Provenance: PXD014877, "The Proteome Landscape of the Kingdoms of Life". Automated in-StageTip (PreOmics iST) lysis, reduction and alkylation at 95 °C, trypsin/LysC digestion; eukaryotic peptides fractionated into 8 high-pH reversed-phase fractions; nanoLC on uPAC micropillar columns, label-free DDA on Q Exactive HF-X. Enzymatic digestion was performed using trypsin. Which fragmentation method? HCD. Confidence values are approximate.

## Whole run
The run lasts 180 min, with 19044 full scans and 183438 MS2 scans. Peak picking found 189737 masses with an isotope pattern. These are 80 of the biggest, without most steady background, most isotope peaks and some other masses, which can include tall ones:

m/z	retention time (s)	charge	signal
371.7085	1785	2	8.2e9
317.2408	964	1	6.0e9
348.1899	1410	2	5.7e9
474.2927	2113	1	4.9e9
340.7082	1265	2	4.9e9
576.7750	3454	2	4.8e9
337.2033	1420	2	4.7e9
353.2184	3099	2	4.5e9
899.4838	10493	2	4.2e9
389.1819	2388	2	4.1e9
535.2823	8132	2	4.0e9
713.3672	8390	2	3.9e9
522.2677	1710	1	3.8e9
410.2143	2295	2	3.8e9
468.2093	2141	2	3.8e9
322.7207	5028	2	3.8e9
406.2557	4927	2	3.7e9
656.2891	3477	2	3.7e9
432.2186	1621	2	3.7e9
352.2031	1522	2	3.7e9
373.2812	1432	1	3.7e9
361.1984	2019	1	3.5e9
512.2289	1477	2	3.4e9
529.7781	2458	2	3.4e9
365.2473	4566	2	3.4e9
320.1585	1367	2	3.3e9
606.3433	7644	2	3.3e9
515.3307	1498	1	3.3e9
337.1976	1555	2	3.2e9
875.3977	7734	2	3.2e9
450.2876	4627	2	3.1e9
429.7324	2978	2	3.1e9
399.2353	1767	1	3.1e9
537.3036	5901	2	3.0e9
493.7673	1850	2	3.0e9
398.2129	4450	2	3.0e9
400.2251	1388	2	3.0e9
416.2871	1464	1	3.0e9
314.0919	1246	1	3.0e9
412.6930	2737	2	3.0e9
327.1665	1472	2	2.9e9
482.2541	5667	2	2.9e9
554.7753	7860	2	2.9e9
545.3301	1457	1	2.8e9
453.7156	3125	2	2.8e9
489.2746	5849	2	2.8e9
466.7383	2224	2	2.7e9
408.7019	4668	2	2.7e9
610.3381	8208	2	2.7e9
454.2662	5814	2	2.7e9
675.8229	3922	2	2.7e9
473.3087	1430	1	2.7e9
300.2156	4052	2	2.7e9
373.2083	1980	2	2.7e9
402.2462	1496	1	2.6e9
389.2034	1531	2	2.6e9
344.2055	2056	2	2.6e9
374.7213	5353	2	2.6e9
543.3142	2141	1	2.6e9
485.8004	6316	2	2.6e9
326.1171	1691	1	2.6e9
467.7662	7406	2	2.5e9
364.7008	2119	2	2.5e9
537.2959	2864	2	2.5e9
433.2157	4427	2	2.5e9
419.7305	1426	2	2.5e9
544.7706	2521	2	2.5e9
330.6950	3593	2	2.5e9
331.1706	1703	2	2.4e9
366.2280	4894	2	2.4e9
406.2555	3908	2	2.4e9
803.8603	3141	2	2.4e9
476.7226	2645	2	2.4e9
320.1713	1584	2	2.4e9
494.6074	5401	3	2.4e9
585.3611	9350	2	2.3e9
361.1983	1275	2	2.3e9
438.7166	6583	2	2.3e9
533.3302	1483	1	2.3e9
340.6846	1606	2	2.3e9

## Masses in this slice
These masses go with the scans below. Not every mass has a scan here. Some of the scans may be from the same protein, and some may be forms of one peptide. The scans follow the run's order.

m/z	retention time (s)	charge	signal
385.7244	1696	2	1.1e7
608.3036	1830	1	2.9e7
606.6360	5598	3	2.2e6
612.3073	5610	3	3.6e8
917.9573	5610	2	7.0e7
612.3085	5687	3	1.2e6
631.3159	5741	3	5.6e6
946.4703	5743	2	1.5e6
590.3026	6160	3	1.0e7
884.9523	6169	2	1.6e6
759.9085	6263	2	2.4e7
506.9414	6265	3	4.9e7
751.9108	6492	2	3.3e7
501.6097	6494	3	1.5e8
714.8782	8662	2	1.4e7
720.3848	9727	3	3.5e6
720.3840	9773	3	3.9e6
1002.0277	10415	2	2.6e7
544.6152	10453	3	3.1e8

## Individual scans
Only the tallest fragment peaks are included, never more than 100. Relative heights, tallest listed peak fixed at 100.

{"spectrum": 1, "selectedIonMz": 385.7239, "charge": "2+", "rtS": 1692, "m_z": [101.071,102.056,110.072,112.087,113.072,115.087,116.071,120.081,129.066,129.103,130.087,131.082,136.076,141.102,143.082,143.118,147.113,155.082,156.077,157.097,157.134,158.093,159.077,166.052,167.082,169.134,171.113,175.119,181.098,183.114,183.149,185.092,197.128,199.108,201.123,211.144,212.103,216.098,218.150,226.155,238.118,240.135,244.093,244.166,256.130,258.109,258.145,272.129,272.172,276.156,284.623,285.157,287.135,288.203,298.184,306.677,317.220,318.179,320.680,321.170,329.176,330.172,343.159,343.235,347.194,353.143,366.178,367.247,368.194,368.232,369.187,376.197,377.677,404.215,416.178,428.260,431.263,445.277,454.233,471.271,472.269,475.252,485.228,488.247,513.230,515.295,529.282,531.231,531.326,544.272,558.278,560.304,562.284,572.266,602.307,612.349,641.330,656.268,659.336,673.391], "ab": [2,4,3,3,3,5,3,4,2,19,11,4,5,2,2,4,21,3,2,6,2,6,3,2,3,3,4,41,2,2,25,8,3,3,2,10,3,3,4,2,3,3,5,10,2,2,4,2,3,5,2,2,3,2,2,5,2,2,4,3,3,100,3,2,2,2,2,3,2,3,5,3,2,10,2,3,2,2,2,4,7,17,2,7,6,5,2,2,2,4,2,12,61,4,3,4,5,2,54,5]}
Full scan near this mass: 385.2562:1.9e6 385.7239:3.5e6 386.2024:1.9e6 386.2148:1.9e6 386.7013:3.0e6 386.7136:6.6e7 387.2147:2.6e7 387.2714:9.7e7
Rank 1: PIDQVAK (0.90)
Protein: C-1-tetrahydrofolate synthase, cytoplasmic (MTHFD1, A0A8V0Z3G2)
What each peak is: 101.071 [imm Q]; 129.103 [y1-H2O]; 130.087 [y1-NH3]; 147.113 [y1]; 183.149 [a2]; 201.123 [y2-NH3]; 211.144 [b2]; 218.150 [y2]; 317.220 [y3]; 445.277 [y4]; 454.233 [b4]; 560.304 [y5]; 673.391 [y6]

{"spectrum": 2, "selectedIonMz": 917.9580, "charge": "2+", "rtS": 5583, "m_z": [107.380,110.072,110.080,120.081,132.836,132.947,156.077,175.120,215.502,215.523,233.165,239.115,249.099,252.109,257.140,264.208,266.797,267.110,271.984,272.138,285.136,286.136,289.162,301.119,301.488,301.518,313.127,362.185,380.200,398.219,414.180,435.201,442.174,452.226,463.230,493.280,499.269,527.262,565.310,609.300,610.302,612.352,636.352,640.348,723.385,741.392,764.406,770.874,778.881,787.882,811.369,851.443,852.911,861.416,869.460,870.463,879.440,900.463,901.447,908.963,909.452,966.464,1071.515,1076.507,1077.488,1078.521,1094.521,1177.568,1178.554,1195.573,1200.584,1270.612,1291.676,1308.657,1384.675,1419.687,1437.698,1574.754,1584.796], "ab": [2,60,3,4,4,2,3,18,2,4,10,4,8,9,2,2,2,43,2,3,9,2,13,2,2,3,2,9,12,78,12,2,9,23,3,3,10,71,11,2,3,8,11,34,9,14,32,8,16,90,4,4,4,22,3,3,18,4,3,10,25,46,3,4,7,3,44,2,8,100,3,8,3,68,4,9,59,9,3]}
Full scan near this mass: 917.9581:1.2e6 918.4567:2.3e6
Rank 1: IFHELTQSDQALYNR (0.99)
Protein: C-1-tetrahydrofolate synthase, cytoplasmic (MTHFD1, A0A8V0Z3G2)
What each peak is: 110.072 [imm H]; 120.081 [imm F]; 175.120 [y1]; 233.165 [a2]; 239.115 [internal HE-CO]; 249.099 [internal HE-H2O]; 257.140 [internal FH-CO]; 267.110 [internal HE]; 272.138 [y2-NH3]; 285.136 [internal FH]; 289.162 [y2]; 398.219 [b3]; 414.180 [internal FHE]; 435.201 [y3-NH3]; 452.226 [y3]; 499.269 [a4]; 527.262 [b4]; 565.310 [y4]; 612.352 [a5]; 636.352 [y5]; 640.348 [b5]; 723.385 [b6-H2O]; 741.392 [b6]; 764.406 [y6]; 778.881 [y13-H2O^2]; 787.882 [y13^2]; 851.443 [b7-H2O]; 852.911 [y14-NH3^2]; 861.416 [y14^2]; 869.460 [b7]; 870.463 [b7 M+1]; 879.440 [y7]; 908.963 [precursor-H2O^2]; 909.452 [precursor-NH3^2]; 966.464 [y8]; 1071.515 [b9]; 1076.507 [y9-H2O]; 1077.488 [y9-NH3]; 1094.521 [y9]; 1177.568 [y10-H2O]; 1178.554 [y10-NH3]; 1195.573 [y10]; 1270.612 [b11]; 1308.657 [y11]; 1419.687 [y12-H2O]; 1437.698 [y12]; 1574.754 [y13]

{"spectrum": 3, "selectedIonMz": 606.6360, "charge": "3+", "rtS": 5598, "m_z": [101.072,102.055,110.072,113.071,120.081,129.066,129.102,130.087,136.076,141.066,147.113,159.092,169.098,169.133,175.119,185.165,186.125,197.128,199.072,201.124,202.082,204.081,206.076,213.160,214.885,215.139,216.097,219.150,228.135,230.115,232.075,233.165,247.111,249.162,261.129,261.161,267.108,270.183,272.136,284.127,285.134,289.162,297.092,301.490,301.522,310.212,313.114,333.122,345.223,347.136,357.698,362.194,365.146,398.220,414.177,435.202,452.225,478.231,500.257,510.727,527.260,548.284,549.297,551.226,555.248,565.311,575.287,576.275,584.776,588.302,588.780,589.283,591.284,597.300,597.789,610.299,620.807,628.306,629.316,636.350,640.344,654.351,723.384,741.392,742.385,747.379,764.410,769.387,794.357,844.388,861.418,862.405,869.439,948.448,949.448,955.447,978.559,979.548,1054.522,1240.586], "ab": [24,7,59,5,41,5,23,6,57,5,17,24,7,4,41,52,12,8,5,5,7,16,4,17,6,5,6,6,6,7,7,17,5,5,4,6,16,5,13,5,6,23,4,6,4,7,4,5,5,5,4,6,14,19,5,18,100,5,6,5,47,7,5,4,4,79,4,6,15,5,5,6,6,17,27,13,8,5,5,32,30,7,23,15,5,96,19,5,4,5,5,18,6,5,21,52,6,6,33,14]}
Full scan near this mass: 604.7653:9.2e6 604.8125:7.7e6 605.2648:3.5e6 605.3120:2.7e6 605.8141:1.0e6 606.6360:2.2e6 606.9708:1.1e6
Rank 1: IFHELTQSDQ[-17.0265]ALYNR (0.35)
Protein: C-1-tetrahydrofolate synthase, cytoplasmic (MTHFD1, A0A8V0Z3G2), if the peptide is right
What each peak is: 101.072 [imm Q]; 102.055 [imm E]; 110.072 [imm H]; 120.081 [imm F]; 136.076 [imm Y]; 175.119 [y1]; 197.128 [internal LT-H2O]; 215.139 [internal LT]; 216.097 [internal QS]; 230.115 [internal TQ]; 233.165 [a2]; 261.161 [b2]; 267.108 [internal HE]; 272.136 [y2-NH3]; 285.134 [internal FH]; 289.162 [y2]; 362.194 [b6-H2O^2]; 398.220 [b3]; 414.177 [internal FHE]; 435.202 [y3-NH3]; 452.225 [y3]; 527.260 [b4]; 548.284 [y4-NH3]; 565.311 [y4]; 636.350 [y5]; 640.344 [b5]; 723.384 [b6-H2O]; 741.392 [b6]; 747.379 [y6]; 844.388 [y7-H2O]; 862.405 [y7]; 869.439 [b7]; 949.448 [y8]

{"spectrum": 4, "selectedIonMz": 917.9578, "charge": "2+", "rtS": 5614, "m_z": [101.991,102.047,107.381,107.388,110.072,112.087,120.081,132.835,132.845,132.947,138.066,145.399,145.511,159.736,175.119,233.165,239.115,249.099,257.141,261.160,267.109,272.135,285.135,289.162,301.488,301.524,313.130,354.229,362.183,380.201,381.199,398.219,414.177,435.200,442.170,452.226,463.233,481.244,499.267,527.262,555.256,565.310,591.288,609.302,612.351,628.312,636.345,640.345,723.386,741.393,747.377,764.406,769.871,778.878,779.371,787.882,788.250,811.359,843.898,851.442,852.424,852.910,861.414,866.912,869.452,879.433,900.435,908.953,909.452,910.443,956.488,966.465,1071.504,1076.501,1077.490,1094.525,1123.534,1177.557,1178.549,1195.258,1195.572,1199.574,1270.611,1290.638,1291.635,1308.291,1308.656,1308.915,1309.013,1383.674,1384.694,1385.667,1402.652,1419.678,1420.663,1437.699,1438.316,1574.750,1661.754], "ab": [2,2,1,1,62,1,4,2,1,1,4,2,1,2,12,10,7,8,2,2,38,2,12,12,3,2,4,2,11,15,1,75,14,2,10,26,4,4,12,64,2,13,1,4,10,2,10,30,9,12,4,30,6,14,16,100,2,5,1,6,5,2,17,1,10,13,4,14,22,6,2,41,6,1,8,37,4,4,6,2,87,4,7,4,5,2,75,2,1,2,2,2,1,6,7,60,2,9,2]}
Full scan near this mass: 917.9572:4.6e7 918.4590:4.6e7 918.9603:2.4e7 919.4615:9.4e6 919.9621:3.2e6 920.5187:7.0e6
The same precursor as scan 2. The peaks in common include that scan's y8, y9, y10, y11, y12, y13, y13^2 and y14^2.
Rank 1: IFHELTQSDQALYNR (0.99)
Protein: C-1-tetrahydrofolate synthase, cytoplasmic (MTHFD1, A0A8V0Z3G2)
What each peak is: 110.072 [imm H]; 112.087 [imm R-NH3]; 120.081 [imm F]; 175.119 [y1]; 233.165 [a2]; 239.115 [internal HE-CO]; 249.099 [internal HE-H2O]; 257.141 [internal FH-CO]; 261.160 [b2]; 267.109 [internal HE]; 272.135 [y2-NH3]; 285.135 [internal FH]; 289.162 [y2]; 398.219 [b3]; 414.177 [internal FHE]; 435.200 [y3-NH3]; 452.226 [y3]; 481.244 [internal HELT]; 499.267 [a4]; 527.262 [b4]; 565.310 [y4]; 591.288 [b10-H2O^2]; 612.351 [a5]; 636.345 [y5]; 640.345 [b5]; 723.386 [b6-H2O]; 741.393 [b6]; 747.377 [y6-NH3]; 764.406 [y6]; 778.878 [y13-H2O^2]; 779.371 [y13-NH3^2]; 787.882 [y13^2]; 851.442 [b7-H2O]; 852.424 [b7-NH3]; 852.910 [y14-NH3^2]; 861.414 [y14^2]; 869.452 [b7]; 879.433 [y7]; 908.953 [precursor-H2O^2]; 909.452 [precursor-NH3^2]; 956.488 [b8]; 966.465 [y8]; 1071.504 [b9]; 1077.490 [y9-NH3]; 1094.525 [y9]; 1177.557 [y10-H2O]; 1178.549 [y10-NH3]; 1195.572 [y10]; 1199.574 [b10]; 1270.611 [b11]; 1290.638 [y11-H2O]; 1291.635 [y11-NH3]; 1308.656 [y11]; 1419.678 [y12-H2O]; 1420.663 [y12-NH3]; 1437.699 [y12]; 1574.750 [y13]

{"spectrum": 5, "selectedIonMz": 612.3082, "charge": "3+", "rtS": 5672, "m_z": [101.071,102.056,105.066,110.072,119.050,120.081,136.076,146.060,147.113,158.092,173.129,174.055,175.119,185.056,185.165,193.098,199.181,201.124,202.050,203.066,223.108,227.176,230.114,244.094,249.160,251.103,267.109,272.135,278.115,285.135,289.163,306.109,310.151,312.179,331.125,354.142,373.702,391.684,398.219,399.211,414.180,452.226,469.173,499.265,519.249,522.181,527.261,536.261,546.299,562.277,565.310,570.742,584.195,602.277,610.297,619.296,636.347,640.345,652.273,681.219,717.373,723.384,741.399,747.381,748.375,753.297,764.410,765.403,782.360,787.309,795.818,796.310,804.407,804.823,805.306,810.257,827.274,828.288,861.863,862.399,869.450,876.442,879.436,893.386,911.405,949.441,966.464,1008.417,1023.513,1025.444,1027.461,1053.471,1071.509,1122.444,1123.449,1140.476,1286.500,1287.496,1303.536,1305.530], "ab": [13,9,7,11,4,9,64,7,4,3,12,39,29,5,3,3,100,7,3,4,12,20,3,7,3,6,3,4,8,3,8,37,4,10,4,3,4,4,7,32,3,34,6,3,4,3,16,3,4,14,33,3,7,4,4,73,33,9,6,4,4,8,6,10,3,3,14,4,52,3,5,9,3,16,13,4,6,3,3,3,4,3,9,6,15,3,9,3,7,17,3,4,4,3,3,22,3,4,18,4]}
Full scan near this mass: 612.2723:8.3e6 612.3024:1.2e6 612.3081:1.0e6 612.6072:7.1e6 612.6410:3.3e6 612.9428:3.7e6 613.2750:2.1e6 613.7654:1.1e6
Same neutral mass as scan 2, at another charge. The peaks in common include scan 2's y1, y2, y3, y4, y5, y6, y7 and y8.
Rank 1: IFHELTQSDQALYNR (0.99)
Protein: C-1-tetrahydrofolate synthase, cytoplasmic (MTHFD1, A0A8V0Z3G2)
What each peak is: 101.071 [imm Q]; 102.056 [imm E]; 110.072 [imm H]; 120.081 [imm F]; 136.076 [imm Y]; 158.092 [y1-NH3]; 175.119 [y1]; 272.135 [y2-NH3]; 289.163 [y2]; 331.125 [internal QSD]; 398.219 [b3]; 414.180 [internal FHE]; 452.226 [y3]; 499.265 [a4]; 527.261 [b4]; 536.261 [b9^2]; 565.310 [y4]; 636.347 [y5]; 640.345 [b5]; 723.384 [b6-H2O]; 741.399 [b6]; 747.381 [y6-NH3]; 764.410 [y6]; 862.399 [y7-NH3]; 869.450 [b7]; 879.436 [y7]; 949.441 [y8-NH3]; 966.464 [y8]; 1071.509 [b9]

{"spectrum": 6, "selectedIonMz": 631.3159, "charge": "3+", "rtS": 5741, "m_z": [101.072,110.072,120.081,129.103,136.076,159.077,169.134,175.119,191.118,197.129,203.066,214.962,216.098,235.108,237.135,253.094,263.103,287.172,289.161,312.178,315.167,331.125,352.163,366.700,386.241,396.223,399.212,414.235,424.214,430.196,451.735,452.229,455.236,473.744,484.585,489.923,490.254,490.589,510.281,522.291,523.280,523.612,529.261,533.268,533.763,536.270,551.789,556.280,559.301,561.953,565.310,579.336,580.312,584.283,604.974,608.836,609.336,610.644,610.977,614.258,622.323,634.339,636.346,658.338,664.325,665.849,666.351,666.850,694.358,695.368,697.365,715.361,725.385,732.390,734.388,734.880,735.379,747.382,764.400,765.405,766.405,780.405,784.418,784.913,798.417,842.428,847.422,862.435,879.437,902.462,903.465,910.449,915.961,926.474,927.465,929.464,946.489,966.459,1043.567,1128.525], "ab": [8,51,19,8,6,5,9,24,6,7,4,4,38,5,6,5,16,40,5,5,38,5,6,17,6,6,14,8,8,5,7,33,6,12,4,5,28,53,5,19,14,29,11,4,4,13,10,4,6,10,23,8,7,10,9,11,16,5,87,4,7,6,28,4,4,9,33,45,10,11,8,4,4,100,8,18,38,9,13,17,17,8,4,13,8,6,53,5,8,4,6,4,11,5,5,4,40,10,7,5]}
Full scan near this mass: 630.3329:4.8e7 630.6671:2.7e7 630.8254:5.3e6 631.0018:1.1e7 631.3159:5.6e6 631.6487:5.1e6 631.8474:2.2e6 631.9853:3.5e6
Relative to scan 5, this peptide measures about 57.02 Da heavier. Shared peaks include scan 5's y1, y2, y3, y4, y5, y6, y7 and y8. Shifted by that mass: that scan's b3 to 455.236, b4 to 584.283, b5 to 697.365, b6 to 798.417, b7 to 926.474.
Rank 1: IFH[+57.0215]ELTQSDQALYNR (0.60) / [+57.0215]-IFHELTQSDQALYNR (0.15)
Protein: C-1-tetrahydrofolate synthase, cytoplasmic (MTHFD1, A0A8V0Z3G2), if the peptide is right
What each peak is (top candidate): 101.072 [imm Q]; 110.072 [imm H]; 120.081 [imm F]; 136.076 [imm Y]; 175.119 [y1]; 289.161 [y2]; 452.229 [y3]; 455.236 [b3]; 565.310 [y4]; 584.283 [b4]; 636.346 [y5]; 664.325 [b11^2]; 697.365 [b5]; 747.382 [y6-NH3]; 764.400 [y6]; 780.405 [b6-H2O]; 798.417 [b6]; 879.437 [y7]; 926.474 [b7]; 966.459 [y8]; 1128.525 [b9]

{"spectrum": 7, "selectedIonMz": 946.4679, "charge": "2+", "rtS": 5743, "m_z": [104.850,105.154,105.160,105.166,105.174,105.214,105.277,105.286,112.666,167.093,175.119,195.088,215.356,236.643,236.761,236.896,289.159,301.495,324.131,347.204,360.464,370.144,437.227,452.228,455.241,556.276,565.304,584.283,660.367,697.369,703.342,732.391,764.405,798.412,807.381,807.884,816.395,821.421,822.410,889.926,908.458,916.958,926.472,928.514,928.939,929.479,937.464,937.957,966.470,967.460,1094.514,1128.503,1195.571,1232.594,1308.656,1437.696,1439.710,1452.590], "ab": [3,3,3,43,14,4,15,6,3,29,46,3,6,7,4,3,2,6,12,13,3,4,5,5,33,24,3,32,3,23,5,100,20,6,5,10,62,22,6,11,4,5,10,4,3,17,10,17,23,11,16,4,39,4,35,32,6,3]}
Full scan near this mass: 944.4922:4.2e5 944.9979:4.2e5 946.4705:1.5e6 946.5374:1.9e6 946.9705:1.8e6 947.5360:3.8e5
Rank 1: no peptide assigned

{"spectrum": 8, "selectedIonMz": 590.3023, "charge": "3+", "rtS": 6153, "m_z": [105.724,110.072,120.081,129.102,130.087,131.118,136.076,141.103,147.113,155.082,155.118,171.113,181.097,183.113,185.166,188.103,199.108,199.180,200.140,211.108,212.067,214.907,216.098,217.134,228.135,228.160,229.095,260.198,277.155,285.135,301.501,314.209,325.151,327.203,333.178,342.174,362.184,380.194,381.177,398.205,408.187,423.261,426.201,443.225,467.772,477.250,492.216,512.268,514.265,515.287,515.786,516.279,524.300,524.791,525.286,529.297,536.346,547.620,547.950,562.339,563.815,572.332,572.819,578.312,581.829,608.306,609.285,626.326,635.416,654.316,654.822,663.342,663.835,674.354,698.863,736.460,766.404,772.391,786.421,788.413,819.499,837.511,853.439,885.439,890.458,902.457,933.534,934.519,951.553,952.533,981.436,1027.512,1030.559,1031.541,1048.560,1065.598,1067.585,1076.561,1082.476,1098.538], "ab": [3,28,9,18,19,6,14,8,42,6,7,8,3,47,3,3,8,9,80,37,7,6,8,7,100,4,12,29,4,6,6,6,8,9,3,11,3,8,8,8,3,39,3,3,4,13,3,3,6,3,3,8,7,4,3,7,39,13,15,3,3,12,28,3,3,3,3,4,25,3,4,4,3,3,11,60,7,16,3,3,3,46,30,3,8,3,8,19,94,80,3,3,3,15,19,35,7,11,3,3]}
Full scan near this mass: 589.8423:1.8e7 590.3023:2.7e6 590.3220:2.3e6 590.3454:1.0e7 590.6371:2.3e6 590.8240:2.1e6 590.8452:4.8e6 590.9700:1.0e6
Rank 1: AGPFANIAHGNSSVLADK (0.70)
Protein: C-1-tetrahydrofolate synthase, cytoplasmic (MTHFD1, A0A8V0Z3G2), if the peptide is right
What each peak is: 110.072 [imm H]; 120.081 [imm F]; 129.102 [y1-H2O]; 130.087 [y1-NH3]; 147.113 [y1]; 333.178 [y3]; 514.265 [y10^2]; 547.620 [y16^3]; 547.950 [y16^3 M+1]; 654.316 [b7-NH3]; 654.822 [y13-NH3^2]; 663.342 [y13^2]; 698.863 [y14^2]; 772.391 [y15^2]; 890.458 [y9]; 1027.512 [y10]; 1098.538 [y11]

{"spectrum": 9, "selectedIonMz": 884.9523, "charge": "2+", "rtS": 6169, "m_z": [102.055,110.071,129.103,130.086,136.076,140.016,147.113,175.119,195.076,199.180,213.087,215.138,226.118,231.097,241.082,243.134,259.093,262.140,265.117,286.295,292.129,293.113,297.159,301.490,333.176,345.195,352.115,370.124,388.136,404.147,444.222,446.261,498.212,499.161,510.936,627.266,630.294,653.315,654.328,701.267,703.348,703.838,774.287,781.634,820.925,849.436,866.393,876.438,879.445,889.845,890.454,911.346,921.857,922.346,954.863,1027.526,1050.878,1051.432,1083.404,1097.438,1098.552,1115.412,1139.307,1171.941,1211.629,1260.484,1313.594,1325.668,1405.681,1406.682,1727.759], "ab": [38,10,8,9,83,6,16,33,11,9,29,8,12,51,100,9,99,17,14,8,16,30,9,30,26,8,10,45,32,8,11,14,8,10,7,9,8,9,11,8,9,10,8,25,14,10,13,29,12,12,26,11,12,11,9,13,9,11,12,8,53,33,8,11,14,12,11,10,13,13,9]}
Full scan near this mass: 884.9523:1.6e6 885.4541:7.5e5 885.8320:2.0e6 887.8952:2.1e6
Rank 1: AGPFANIAHGNSSVLADK (0.99)
Protein: C-1-tetrahydrofolate synthase, cytoplasmic (MTHFD1, A0A8V0Z3G2)
What each peak is: 110.071 [imm H]; 129.103 [y1-H2O]; 130.086 [y1-NH3]; 147.113 [y1]; 226.118 [b3]; 262.140 [y2]; 333.176 [y3]; 444.222 [b5]; 446.261 [y4]; 653.315 [b14-H2O^2]; 654.328 [b7-NH3]; 820.925 [y16^2]; 849.436 [y17^2]; 876.438 [precursor-NH3^2]; 879.445 [b9]; 890.454 [y9]; 1027.526 [y10]; 1098.552 [y11]; 1211.629 [y12]; 1325.668 [y13]

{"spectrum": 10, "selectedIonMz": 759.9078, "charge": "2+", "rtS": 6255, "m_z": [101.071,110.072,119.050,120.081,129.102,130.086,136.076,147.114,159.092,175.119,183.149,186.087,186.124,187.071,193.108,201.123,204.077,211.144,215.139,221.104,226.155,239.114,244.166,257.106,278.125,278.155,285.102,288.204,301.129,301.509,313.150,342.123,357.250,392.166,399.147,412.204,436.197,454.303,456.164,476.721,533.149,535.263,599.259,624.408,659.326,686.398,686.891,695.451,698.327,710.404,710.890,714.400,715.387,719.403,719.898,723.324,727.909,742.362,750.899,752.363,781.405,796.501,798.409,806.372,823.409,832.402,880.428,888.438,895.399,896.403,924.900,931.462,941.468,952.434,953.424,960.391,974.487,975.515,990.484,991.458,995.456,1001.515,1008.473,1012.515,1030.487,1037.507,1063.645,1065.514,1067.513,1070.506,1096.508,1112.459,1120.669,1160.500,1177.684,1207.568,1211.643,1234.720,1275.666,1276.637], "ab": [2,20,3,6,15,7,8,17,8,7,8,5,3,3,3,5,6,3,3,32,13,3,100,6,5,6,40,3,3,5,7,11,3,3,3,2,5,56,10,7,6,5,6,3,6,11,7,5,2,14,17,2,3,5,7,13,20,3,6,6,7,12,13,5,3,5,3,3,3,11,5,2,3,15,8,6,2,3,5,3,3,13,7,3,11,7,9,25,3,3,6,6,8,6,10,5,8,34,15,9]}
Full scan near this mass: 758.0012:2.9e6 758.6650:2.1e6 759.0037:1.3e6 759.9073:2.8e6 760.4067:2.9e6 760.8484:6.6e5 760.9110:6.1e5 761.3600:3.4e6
Rank 1: M[+15.9949]HGGGPAVTAGIPLPK (0.99)
Protein: C-1-tetrahydrofolate synthase, cytoplasmic (MTHFD1, A0A8V0Z3G2)
What each peak is: 110.072 [imm H]; 129.102 [y1-H2O]; 130.086 [y1-NH3]; 147.114 [y1]; 183.149 [internal IP-CO]; 201.123 [internal VT]; 211.144 [internal IP]; 221.104 [b2-CH4SO]; 226.155 [y2-H2O]; 244.166 [y2]; 257.106 [a2]; 278.125 [b3-CH4SO]; 285.102 [b2]; 342.123 [b3]; 357.250 [y3]; 392.166 [b5-CH4SO]; 399.147 [b4]; 454.303 [y4]; 456.164 [b5]; 476.721 [b11^2]; 624.408 [y6]; 659.326 [b8-CH4SO]; 686.398 [y15^2]; 695.451 [y7]; 723.324 [b8]; 727.909 [precursor-CH4SO^2]; 750.899 [precursor-H2O^2]; 796.501 [y8]; 806.372 [b9-H2O]; 888.438 [b11-CH4SO]; 895.399 [b10]; 952.434 [b11]; 1001.515 [b12-CH4SO]; 1063.645 [y11]; 1065.514 [b12]; 1120.669 [y12]; 1177.684 [y13]; 1234.720 [y14]; 1275.666 [b14]

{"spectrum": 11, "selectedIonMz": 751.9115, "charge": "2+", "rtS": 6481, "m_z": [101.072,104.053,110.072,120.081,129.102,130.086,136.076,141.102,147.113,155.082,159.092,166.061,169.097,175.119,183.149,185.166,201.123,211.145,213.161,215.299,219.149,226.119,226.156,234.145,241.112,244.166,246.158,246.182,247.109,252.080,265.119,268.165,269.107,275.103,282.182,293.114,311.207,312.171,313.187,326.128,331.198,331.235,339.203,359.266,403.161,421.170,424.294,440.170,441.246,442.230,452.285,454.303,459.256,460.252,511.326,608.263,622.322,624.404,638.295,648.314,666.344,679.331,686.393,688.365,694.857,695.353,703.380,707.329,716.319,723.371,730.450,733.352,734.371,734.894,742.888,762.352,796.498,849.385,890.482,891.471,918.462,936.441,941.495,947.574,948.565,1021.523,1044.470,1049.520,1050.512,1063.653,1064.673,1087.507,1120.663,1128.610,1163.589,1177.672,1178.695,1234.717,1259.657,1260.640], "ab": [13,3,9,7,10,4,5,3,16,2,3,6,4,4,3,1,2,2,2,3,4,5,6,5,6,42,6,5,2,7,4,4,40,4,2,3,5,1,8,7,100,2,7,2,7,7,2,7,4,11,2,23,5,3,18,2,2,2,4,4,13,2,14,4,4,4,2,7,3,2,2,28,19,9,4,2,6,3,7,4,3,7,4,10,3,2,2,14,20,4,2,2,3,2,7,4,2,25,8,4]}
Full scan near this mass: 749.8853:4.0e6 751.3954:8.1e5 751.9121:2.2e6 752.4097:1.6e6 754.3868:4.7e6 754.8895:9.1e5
Relative to scan 10, this peptide measures about 15.99 Da lighter. The peaks in common include that scan's y2, y4, y6, y8, y11, y12, y14 and y15^2. Shifted by that mass: that scan's b2 to 269.107, b3 to 326.128, b5 to 440.170, b8 to 707.329, b11 to 936.441.
Rank 1: MHGGGPAVTAGIPLPK (0.99)
Protein: C-1-tetrahydrofolate synthase, cytoplasmic (MTHFD1, A0A8V0Z3G2)
What each peak is: 104.053 [imm M]; 110.072 [imm H]; 129.102 [y1-H2O]; 130.086 [y1-NH3]; 147.113 [y1]; 226.119 [internal GPA]; 226.156 [y2-H2O]; 241.112 [a2]; 244.166 [y2]; 268.165 [internal PAV]; 269.107 [b2]; 326.128 [b3]; 339.203 [internal AGIP]; 440.170 [b5]; 454.303 [y4]; 608.263 [b7]; 624.404 [y6]; 679.331 [a8]; 686.393 [y15^2]; 707.329 [b8]; 796.498 [y8]; 936.441 [b11]; 1021.523 [a12]; 1049.520 [b12]; 1063.653 [y11]; 1120.663 [y12]; 1234.717 [y14]; 1259.657 [b14]

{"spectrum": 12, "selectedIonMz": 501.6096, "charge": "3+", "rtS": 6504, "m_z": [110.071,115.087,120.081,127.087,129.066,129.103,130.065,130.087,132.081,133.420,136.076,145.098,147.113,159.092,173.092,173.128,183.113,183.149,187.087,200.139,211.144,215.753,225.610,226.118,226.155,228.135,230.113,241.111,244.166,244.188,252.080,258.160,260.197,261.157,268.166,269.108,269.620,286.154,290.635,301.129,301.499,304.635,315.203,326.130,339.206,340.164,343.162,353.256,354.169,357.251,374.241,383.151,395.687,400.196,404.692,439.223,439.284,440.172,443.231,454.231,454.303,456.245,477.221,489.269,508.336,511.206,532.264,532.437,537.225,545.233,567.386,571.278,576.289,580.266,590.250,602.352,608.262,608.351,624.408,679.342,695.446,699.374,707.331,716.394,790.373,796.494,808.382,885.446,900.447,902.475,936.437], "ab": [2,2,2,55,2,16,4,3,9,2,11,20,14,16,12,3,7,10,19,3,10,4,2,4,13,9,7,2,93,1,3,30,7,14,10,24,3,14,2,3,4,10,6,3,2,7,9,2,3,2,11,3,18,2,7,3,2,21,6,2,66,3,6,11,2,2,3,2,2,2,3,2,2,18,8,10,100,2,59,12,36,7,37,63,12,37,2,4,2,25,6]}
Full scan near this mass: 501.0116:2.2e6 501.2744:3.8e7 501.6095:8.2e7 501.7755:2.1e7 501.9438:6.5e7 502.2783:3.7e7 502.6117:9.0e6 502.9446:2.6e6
Same neutral mass as scan 11, at another charge and at about the same time. Recurring here: scan 11's b7, b8, b11, y1, y2, y4, y6 and y8.
Rank 1: MHGGGPAVTAGIPLPK (0.99)
Protein: C-1-tetrahydrofolate synthase, cytoplasmic (MTHFD1, A0A8V0Z3G2)
What each peak is: 110.071 [imm H]; 129.066 [internal AG]; 129.103 [y1-H2O]; 130.087 [y1-NH3]; 145.098 [internal TA-CO]; 147.113 [y1]; 173.092 [internal TA]; 183.149 [internal IP-CO]; 211.144 [internal IP]; 226.118 [internal GPA]; 226.155 [y2-H2O]; 230.113 [internal TAG]; 241.111 [a2]; 244.166 [y2]; 268.166 [internal PAV]; 269.108 [b2]; 304.635 [b7^2]; 326.130 [b3]; 339.206 [internal AGIP]; 354.169 [b8^2]; 357.251 [y3]; 383.151 [b4]; 395.687 [b9-H2O^2]; 404.692 [b9^2]; 439.284 [y9-H2O^2]; 440.172 [b5]; 454.303 [y4]; 537.225 [b6]; 567.386 [y5]; 580.266 [a7]; 590.250 [b7-H2O]; 608.262 [b7]; 624.408 [y6]; 695.446 [y7]; 707.331 [b8]; 790.373 [b9-H2O]; 796.494 [y8]; 808.382 [b9]; 936.437 [b11]

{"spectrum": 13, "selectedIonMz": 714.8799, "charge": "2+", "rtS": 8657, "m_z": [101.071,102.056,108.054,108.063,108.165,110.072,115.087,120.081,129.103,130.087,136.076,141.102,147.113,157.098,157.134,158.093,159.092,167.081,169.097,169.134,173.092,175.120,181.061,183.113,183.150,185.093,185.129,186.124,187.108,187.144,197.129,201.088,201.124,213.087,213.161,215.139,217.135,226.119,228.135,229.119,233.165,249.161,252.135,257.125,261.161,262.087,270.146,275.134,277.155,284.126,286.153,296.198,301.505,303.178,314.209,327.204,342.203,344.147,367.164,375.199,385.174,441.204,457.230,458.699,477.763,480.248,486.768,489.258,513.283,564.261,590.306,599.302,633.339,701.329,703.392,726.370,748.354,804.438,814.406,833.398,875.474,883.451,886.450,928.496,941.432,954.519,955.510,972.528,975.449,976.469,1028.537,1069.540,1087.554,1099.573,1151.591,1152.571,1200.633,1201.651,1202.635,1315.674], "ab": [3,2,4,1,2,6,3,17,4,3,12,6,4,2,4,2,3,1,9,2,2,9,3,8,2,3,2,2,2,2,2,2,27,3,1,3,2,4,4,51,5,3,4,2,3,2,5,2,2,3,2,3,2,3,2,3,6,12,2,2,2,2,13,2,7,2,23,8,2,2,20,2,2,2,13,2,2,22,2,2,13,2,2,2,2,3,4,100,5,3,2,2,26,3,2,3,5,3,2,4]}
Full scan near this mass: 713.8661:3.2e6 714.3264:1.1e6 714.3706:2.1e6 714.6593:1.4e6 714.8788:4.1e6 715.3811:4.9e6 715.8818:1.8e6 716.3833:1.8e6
Rank 1: LDIDPATITWQR (0.99)
Protein: C-1-tetrahydrofolate synthase, cytoplasmic (MTHFD1, A0A8V0Z3G2)
What each peak is: 101.071 [imm Q]; 141.102 [internal PA-CO]; 158.093 [y1-NH3]; 159.092 [imm W]; 169.097 [internal PA]; 173.092 [internal AT]; 175.120 [y1]; 185.093 [internal DP-CO]; 187.144 [internal TI-CO]; 197.129 [internal TI-H2O]; 201.124 [a2]; 213.087 [internal DP]; 215.139 [internal TI]; 229.119 [b2]; 252.135 [internal PAT-H2O]; 270.146 [internal PAT]; 284.126 [internal DPA]; 286.153 [y2-NH3]; 303.178 [y2]; 314.209 [a3]; 342.203 [b3]; 344.147 [internal DID]; 385.174 [internal DPAT]; 457.230 [b4]; 477.763 [y8-H2O^2]; 486.768 [y8^2]; 489.258 [y3]; 590.306 [y4]; 703.392 [y5]; 726.370 [b7]; 804.438 [y6]; 875.474 [y7]; 954.519 [y8-H2O]; 955.510 [y8-NH3]; 972.528 [y8]; 1069.540 [y9-H2O]; 1087.554 [y9]; 1200.633 [y10]; 1315.674 [y11]

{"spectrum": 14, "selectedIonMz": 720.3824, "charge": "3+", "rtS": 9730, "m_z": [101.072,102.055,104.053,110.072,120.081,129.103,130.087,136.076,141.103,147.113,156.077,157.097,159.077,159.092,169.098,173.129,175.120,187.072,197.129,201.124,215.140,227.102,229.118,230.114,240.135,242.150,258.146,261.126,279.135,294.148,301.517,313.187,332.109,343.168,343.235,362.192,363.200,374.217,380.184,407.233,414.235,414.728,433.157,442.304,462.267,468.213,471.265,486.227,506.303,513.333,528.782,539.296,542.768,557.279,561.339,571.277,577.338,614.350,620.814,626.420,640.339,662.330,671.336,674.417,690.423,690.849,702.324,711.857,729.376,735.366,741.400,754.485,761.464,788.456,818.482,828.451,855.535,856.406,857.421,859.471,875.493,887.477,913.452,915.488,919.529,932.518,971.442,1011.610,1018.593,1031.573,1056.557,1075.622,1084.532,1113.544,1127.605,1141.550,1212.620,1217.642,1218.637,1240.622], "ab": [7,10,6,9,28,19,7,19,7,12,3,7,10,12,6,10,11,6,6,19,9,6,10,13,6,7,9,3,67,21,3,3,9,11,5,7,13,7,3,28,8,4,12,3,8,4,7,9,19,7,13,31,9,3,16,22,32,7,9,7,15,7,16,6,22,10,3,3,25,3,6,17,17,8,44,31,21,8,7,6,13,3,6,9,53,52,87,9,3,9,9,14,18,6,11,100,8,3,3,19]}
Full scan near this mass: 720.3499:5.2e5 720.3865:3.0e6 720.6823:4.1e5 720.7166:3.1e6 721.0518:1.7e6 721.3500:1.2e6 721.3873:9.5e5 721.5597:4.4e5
Rank 1: RGEPVTTDDLGVTGALAVLM[+15.9949]K (0.99)
Protein: C-1-tetrahydrofolate synthase, cytoplasmic (MTHFD1, A0A8V0Z3G2)
What each peak is: 102.055 [imm E]; 104.053 [imm M]; 129.103 [y1-H2O]; 130.087 [y1-NH3]; 147.113 [y1]; 157.097 [internal GV]; 159.077 [internal TG]; 173.129 [internal VT-CO]; 187.072 [internal GE]; 197.129 [internal PV]; 201.124 [internal VT]; 227.102 [internal EP]; 229.118 [internal DL]; 230.114 [internal TGA]; 240.135 [internal GVT-H2O]; 242.150 [internal GAL]; 258.146 [internal GVT]; 261.126 [internal LM[+15.9949]]; 294.148 [y2]; 313.187 [internal GALA]; 332.109 [internal TDD]; 343.168 [b3]; 343.235 [y3-CH4SO]; 362.192 [b7-H2O^2]; 407.233 [y3]; 433.157 [internal TTDD]; 442.304 [y4-CH4SO]; 486.227 [b9^2]; 506.303 [y4]; 539.296 [b5]; 542.768 [b10^2]; 571.277 [b11^2]; 577.338 [y5]; 620.814 [b12^2]; 626.420 [y6-CH4SO]; 640.339 [b6]; 662.330 [b13-H2O^2]; 671.336 [b13^2]; 690.423 [y6]; 690.849 [b14-H2O^2]; 735.366 [b15^2]; 741.400 [b7]; 754.485 [y8-CH4SO]; 761.464 [y7]; 818.482 [y8]; 855.535 [y9-CH4SO]; 856.406 [b8]; 919.529 [y9]; 971.442 [b9]; 1018.593 [y10]; 1075.622 [y11]; 1084.532 [b10]; 1141.550 [b11]; 1212.620 [a12]; 1240.622 [b12]

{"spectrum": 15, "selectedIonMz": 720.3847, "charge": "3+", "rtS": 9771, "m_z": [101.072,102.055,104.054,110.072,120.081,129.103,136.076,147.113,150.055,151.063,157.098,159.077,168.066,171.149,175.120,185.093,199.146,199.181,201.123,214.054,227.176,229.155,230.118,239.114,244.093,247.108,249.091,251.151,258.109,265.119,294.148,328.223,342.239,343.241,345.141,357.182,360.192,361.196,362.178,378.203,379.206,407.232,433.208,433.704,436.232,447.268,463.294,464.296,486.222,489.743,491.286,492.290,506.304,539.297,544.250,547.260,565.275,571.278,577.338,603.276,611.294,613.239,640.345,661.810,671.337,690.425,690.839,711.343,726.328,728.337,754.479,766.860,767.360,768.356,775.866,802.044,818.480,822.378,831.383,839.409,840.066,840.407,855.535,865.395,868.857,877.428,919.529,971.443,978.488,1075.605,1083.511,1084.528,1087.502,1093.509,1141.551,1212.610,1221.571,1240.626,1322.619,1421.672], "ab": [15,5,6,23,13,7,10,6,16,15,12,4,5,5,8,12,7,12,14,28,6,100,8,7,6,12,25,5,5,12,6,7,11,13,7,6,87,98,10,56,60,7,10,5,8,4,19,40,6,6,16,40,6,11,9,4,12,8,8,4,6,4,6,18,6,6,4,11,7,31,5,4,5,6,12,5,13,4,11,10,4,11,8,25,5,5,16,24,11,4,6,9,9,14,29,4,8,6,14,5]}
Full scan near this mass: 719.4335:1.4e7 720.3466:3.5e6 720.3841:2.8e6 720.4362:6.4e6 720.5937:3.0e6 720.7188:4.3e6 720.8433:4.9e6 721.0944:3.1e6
The same precursor as scan 14. The peaks in common include that scan's y1, y2, y3, y4, y5, y6, y8 and y9.
Rank 1: RGEPVTTDDLGVTGALAVLM[+15.9949]K (0.90)
Protein: C-1-tetrahydrofolate synthase, cytoplasmic (MTHFD1, A0A8V0Z3G2)
What each peak is: 102.055 [imm E]; 104.054 [imm M]; 129.103 [y1-H2O]; 147.113 [y1]; 294.148 [y2]; 407.232 [y3]; 486.222 [b9^2]; 506.304 [y4]; 539.297 [b5]; 571.278 [b11^2]; 577.338 [y5]; 640.345 [b6]; 671.337 [b13^2]; 690.425 [y6]; 690.839 [b14-H2O^2]; 754.479 [y8-CH4SO]; 818.480 [y8]; 855.535 [y9-CH4SO]; 919.529 [y9]; 971.443 [b9]; 1084.528 [b10]; 1141.551 [b11]; 1240.626 [b12]

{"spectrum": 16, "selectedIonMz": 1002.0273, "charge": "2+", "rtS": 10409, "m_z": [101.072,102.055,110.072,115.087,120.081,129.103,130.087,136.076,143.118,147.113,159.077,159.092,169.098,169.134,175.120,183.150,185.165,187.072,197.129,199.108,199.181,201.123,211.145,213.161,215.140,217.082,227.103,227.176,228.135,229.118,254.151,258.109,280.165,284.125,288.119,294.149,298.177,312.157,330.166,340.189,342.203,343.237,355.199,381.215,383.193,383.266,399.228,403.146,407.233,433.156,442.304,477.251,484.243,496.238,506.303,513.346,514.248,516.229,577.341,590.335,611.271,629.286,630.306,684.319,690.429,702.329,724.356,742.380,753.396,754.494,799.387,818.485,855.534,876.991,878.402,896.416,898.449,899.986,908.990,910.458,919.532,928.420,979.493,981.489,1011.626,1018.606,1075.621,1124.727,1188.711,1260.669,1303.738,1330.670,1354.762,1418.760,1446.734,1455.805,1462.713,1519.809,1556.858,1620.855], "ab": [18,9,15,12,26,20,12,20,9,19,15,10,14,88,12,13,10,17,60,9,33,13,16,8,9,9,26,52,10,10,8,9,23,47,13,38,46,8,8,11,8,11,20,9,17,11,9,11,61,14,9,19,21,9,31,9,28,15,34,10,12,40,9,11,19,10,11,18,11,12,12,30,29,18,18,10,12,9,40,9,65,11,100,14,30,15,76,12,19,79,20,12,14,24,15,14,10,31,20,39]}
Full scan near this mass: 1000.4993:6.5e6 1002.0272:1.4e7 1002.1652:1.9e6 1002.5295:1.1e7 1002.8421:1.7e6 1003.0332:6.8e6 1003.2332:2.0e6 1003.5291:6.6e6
Compared with scan 14, this peptide measures about 156.09 Da lighter. The peaks in common include that scan's y3, y4, y5, y6, y8, y9, y10 and y11. Shifted by that mass: that scan's b6 to 484.243 (b5 here).
Rank 1: GEPVTTDDLGVTGALAVLM[+15.9949]K (0.90)
Protein: C-1-tetrahydrofolate synthase, cytoplasmic (MTHFD1, A0A8V0Z3G2)
What each peak is: 102.055 [imm E]; 129.103 [y1-H2O]; 130.087 [y1-NH3]; 147.113 [y1]; 159.077 [a2]; 187.072 [b2]; 280.165 [internal PVT-H2O]; 284.125 [b3]; 294.149 [y2]; 298.177 [internal PVT]; 343.237 [y3-CH4SO]; 355.199 [a4]; 383.193 [b4]; 399.228 [internal PVTT]; 407.233 [y3]; 433.156 [internal TTDD]; 442.304 [y4-CH4SO]; 484.243 [b5]; 506.303 [y4]; 514.248 [internal PVTTD]; 577.341 [y5]; 690.429 [y6]; 818.485 [y8]; 855.534 [y9-CH4SO]; 876.991 [y18-CH4SO^2]; 899.986 [y18-H2O^2]; 908.990 [y18^2]; 919.532 [y9]; 928.420 [b9]; 1011.626 [y11-CH4SO]; 1018.606 [y10]; 1075.621 [y11]; 1188.711 [y12]; 1303.738 [y13]; 1354.762 [y14-CH4SO]; 1418.760 [y14]; 1455.805 [y15-CH4SO]; 1519.809 [y15]; 1556.858 [y16-CH4SO]; 1620.855 [y16]

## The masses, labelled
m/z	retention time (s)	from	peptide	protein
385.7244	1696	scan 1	PIDQVAK	MTHFD1
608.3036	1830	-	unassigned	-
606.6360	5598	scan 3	IFHELTQSDQ[-17.0265]ALYNR (only a guess)	MTHFD1, if the peptide is right
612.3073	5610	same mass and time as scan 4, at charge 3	IFHELTQSDQALYNR	MTHFD1
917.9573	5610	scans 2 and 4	IFHELTQSDQALYNR	MTHFD1
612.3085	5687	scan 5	IFHELTQSDQALYNR	MTHFD1
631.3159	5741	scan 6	IFH[+57.0215]ELTQSDQALYNR (uncertain)	MTHFD1, if the peptide is right
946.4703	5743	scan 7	unassigned	-
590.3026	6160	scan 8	AGPFANIAHGNSSVLADK (uncertain)	MTHFD1, if the peptide is right
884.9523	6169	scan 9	AGPFANIAHGNSSVLADK	MTHFD1
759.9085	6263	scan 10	M[+15.9949]HGGGPAVTAGIPLPK	MTHFD1
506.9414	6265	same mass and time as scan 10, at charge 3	M[+15.9949]HGGGPAVTAGIPLPK	MTHFD1
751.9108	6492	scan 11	MHGGGPAVTAGIPLPK	MTHFD1
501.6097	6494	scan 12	MHGGGPAVTAGIPLPK	MTHFD1
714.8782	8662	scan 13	LDIDPATITWQR	MTHFD1
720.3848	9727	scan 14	RGEPVTTDDLGVTGALAVLM[+15.9949]K	MTHFD1
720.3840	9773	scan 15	RGEPVTTDDLGVTGALAVLM[+15.9949]K	MTHFD1
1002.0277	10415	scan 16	GEPVTTDDLGVTGALAVLM[+15.9949]K	MTHFD1
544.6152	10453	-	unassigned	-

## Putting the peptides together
- Scans 1, 2, 4, 5, 9, 10, 11, 12, 13, 14, 15 and 16: 7 peptides of C-1-tetrahydrofolate synthase, cytoplasmic (MTHFD1, A0A8V0Z3G2). These scans cover residues 332-338, 466-480, 523-534, 598-618, 638-655 and 708-723 of its 937 residues. Scans 3, 6 and 8 may belong here too.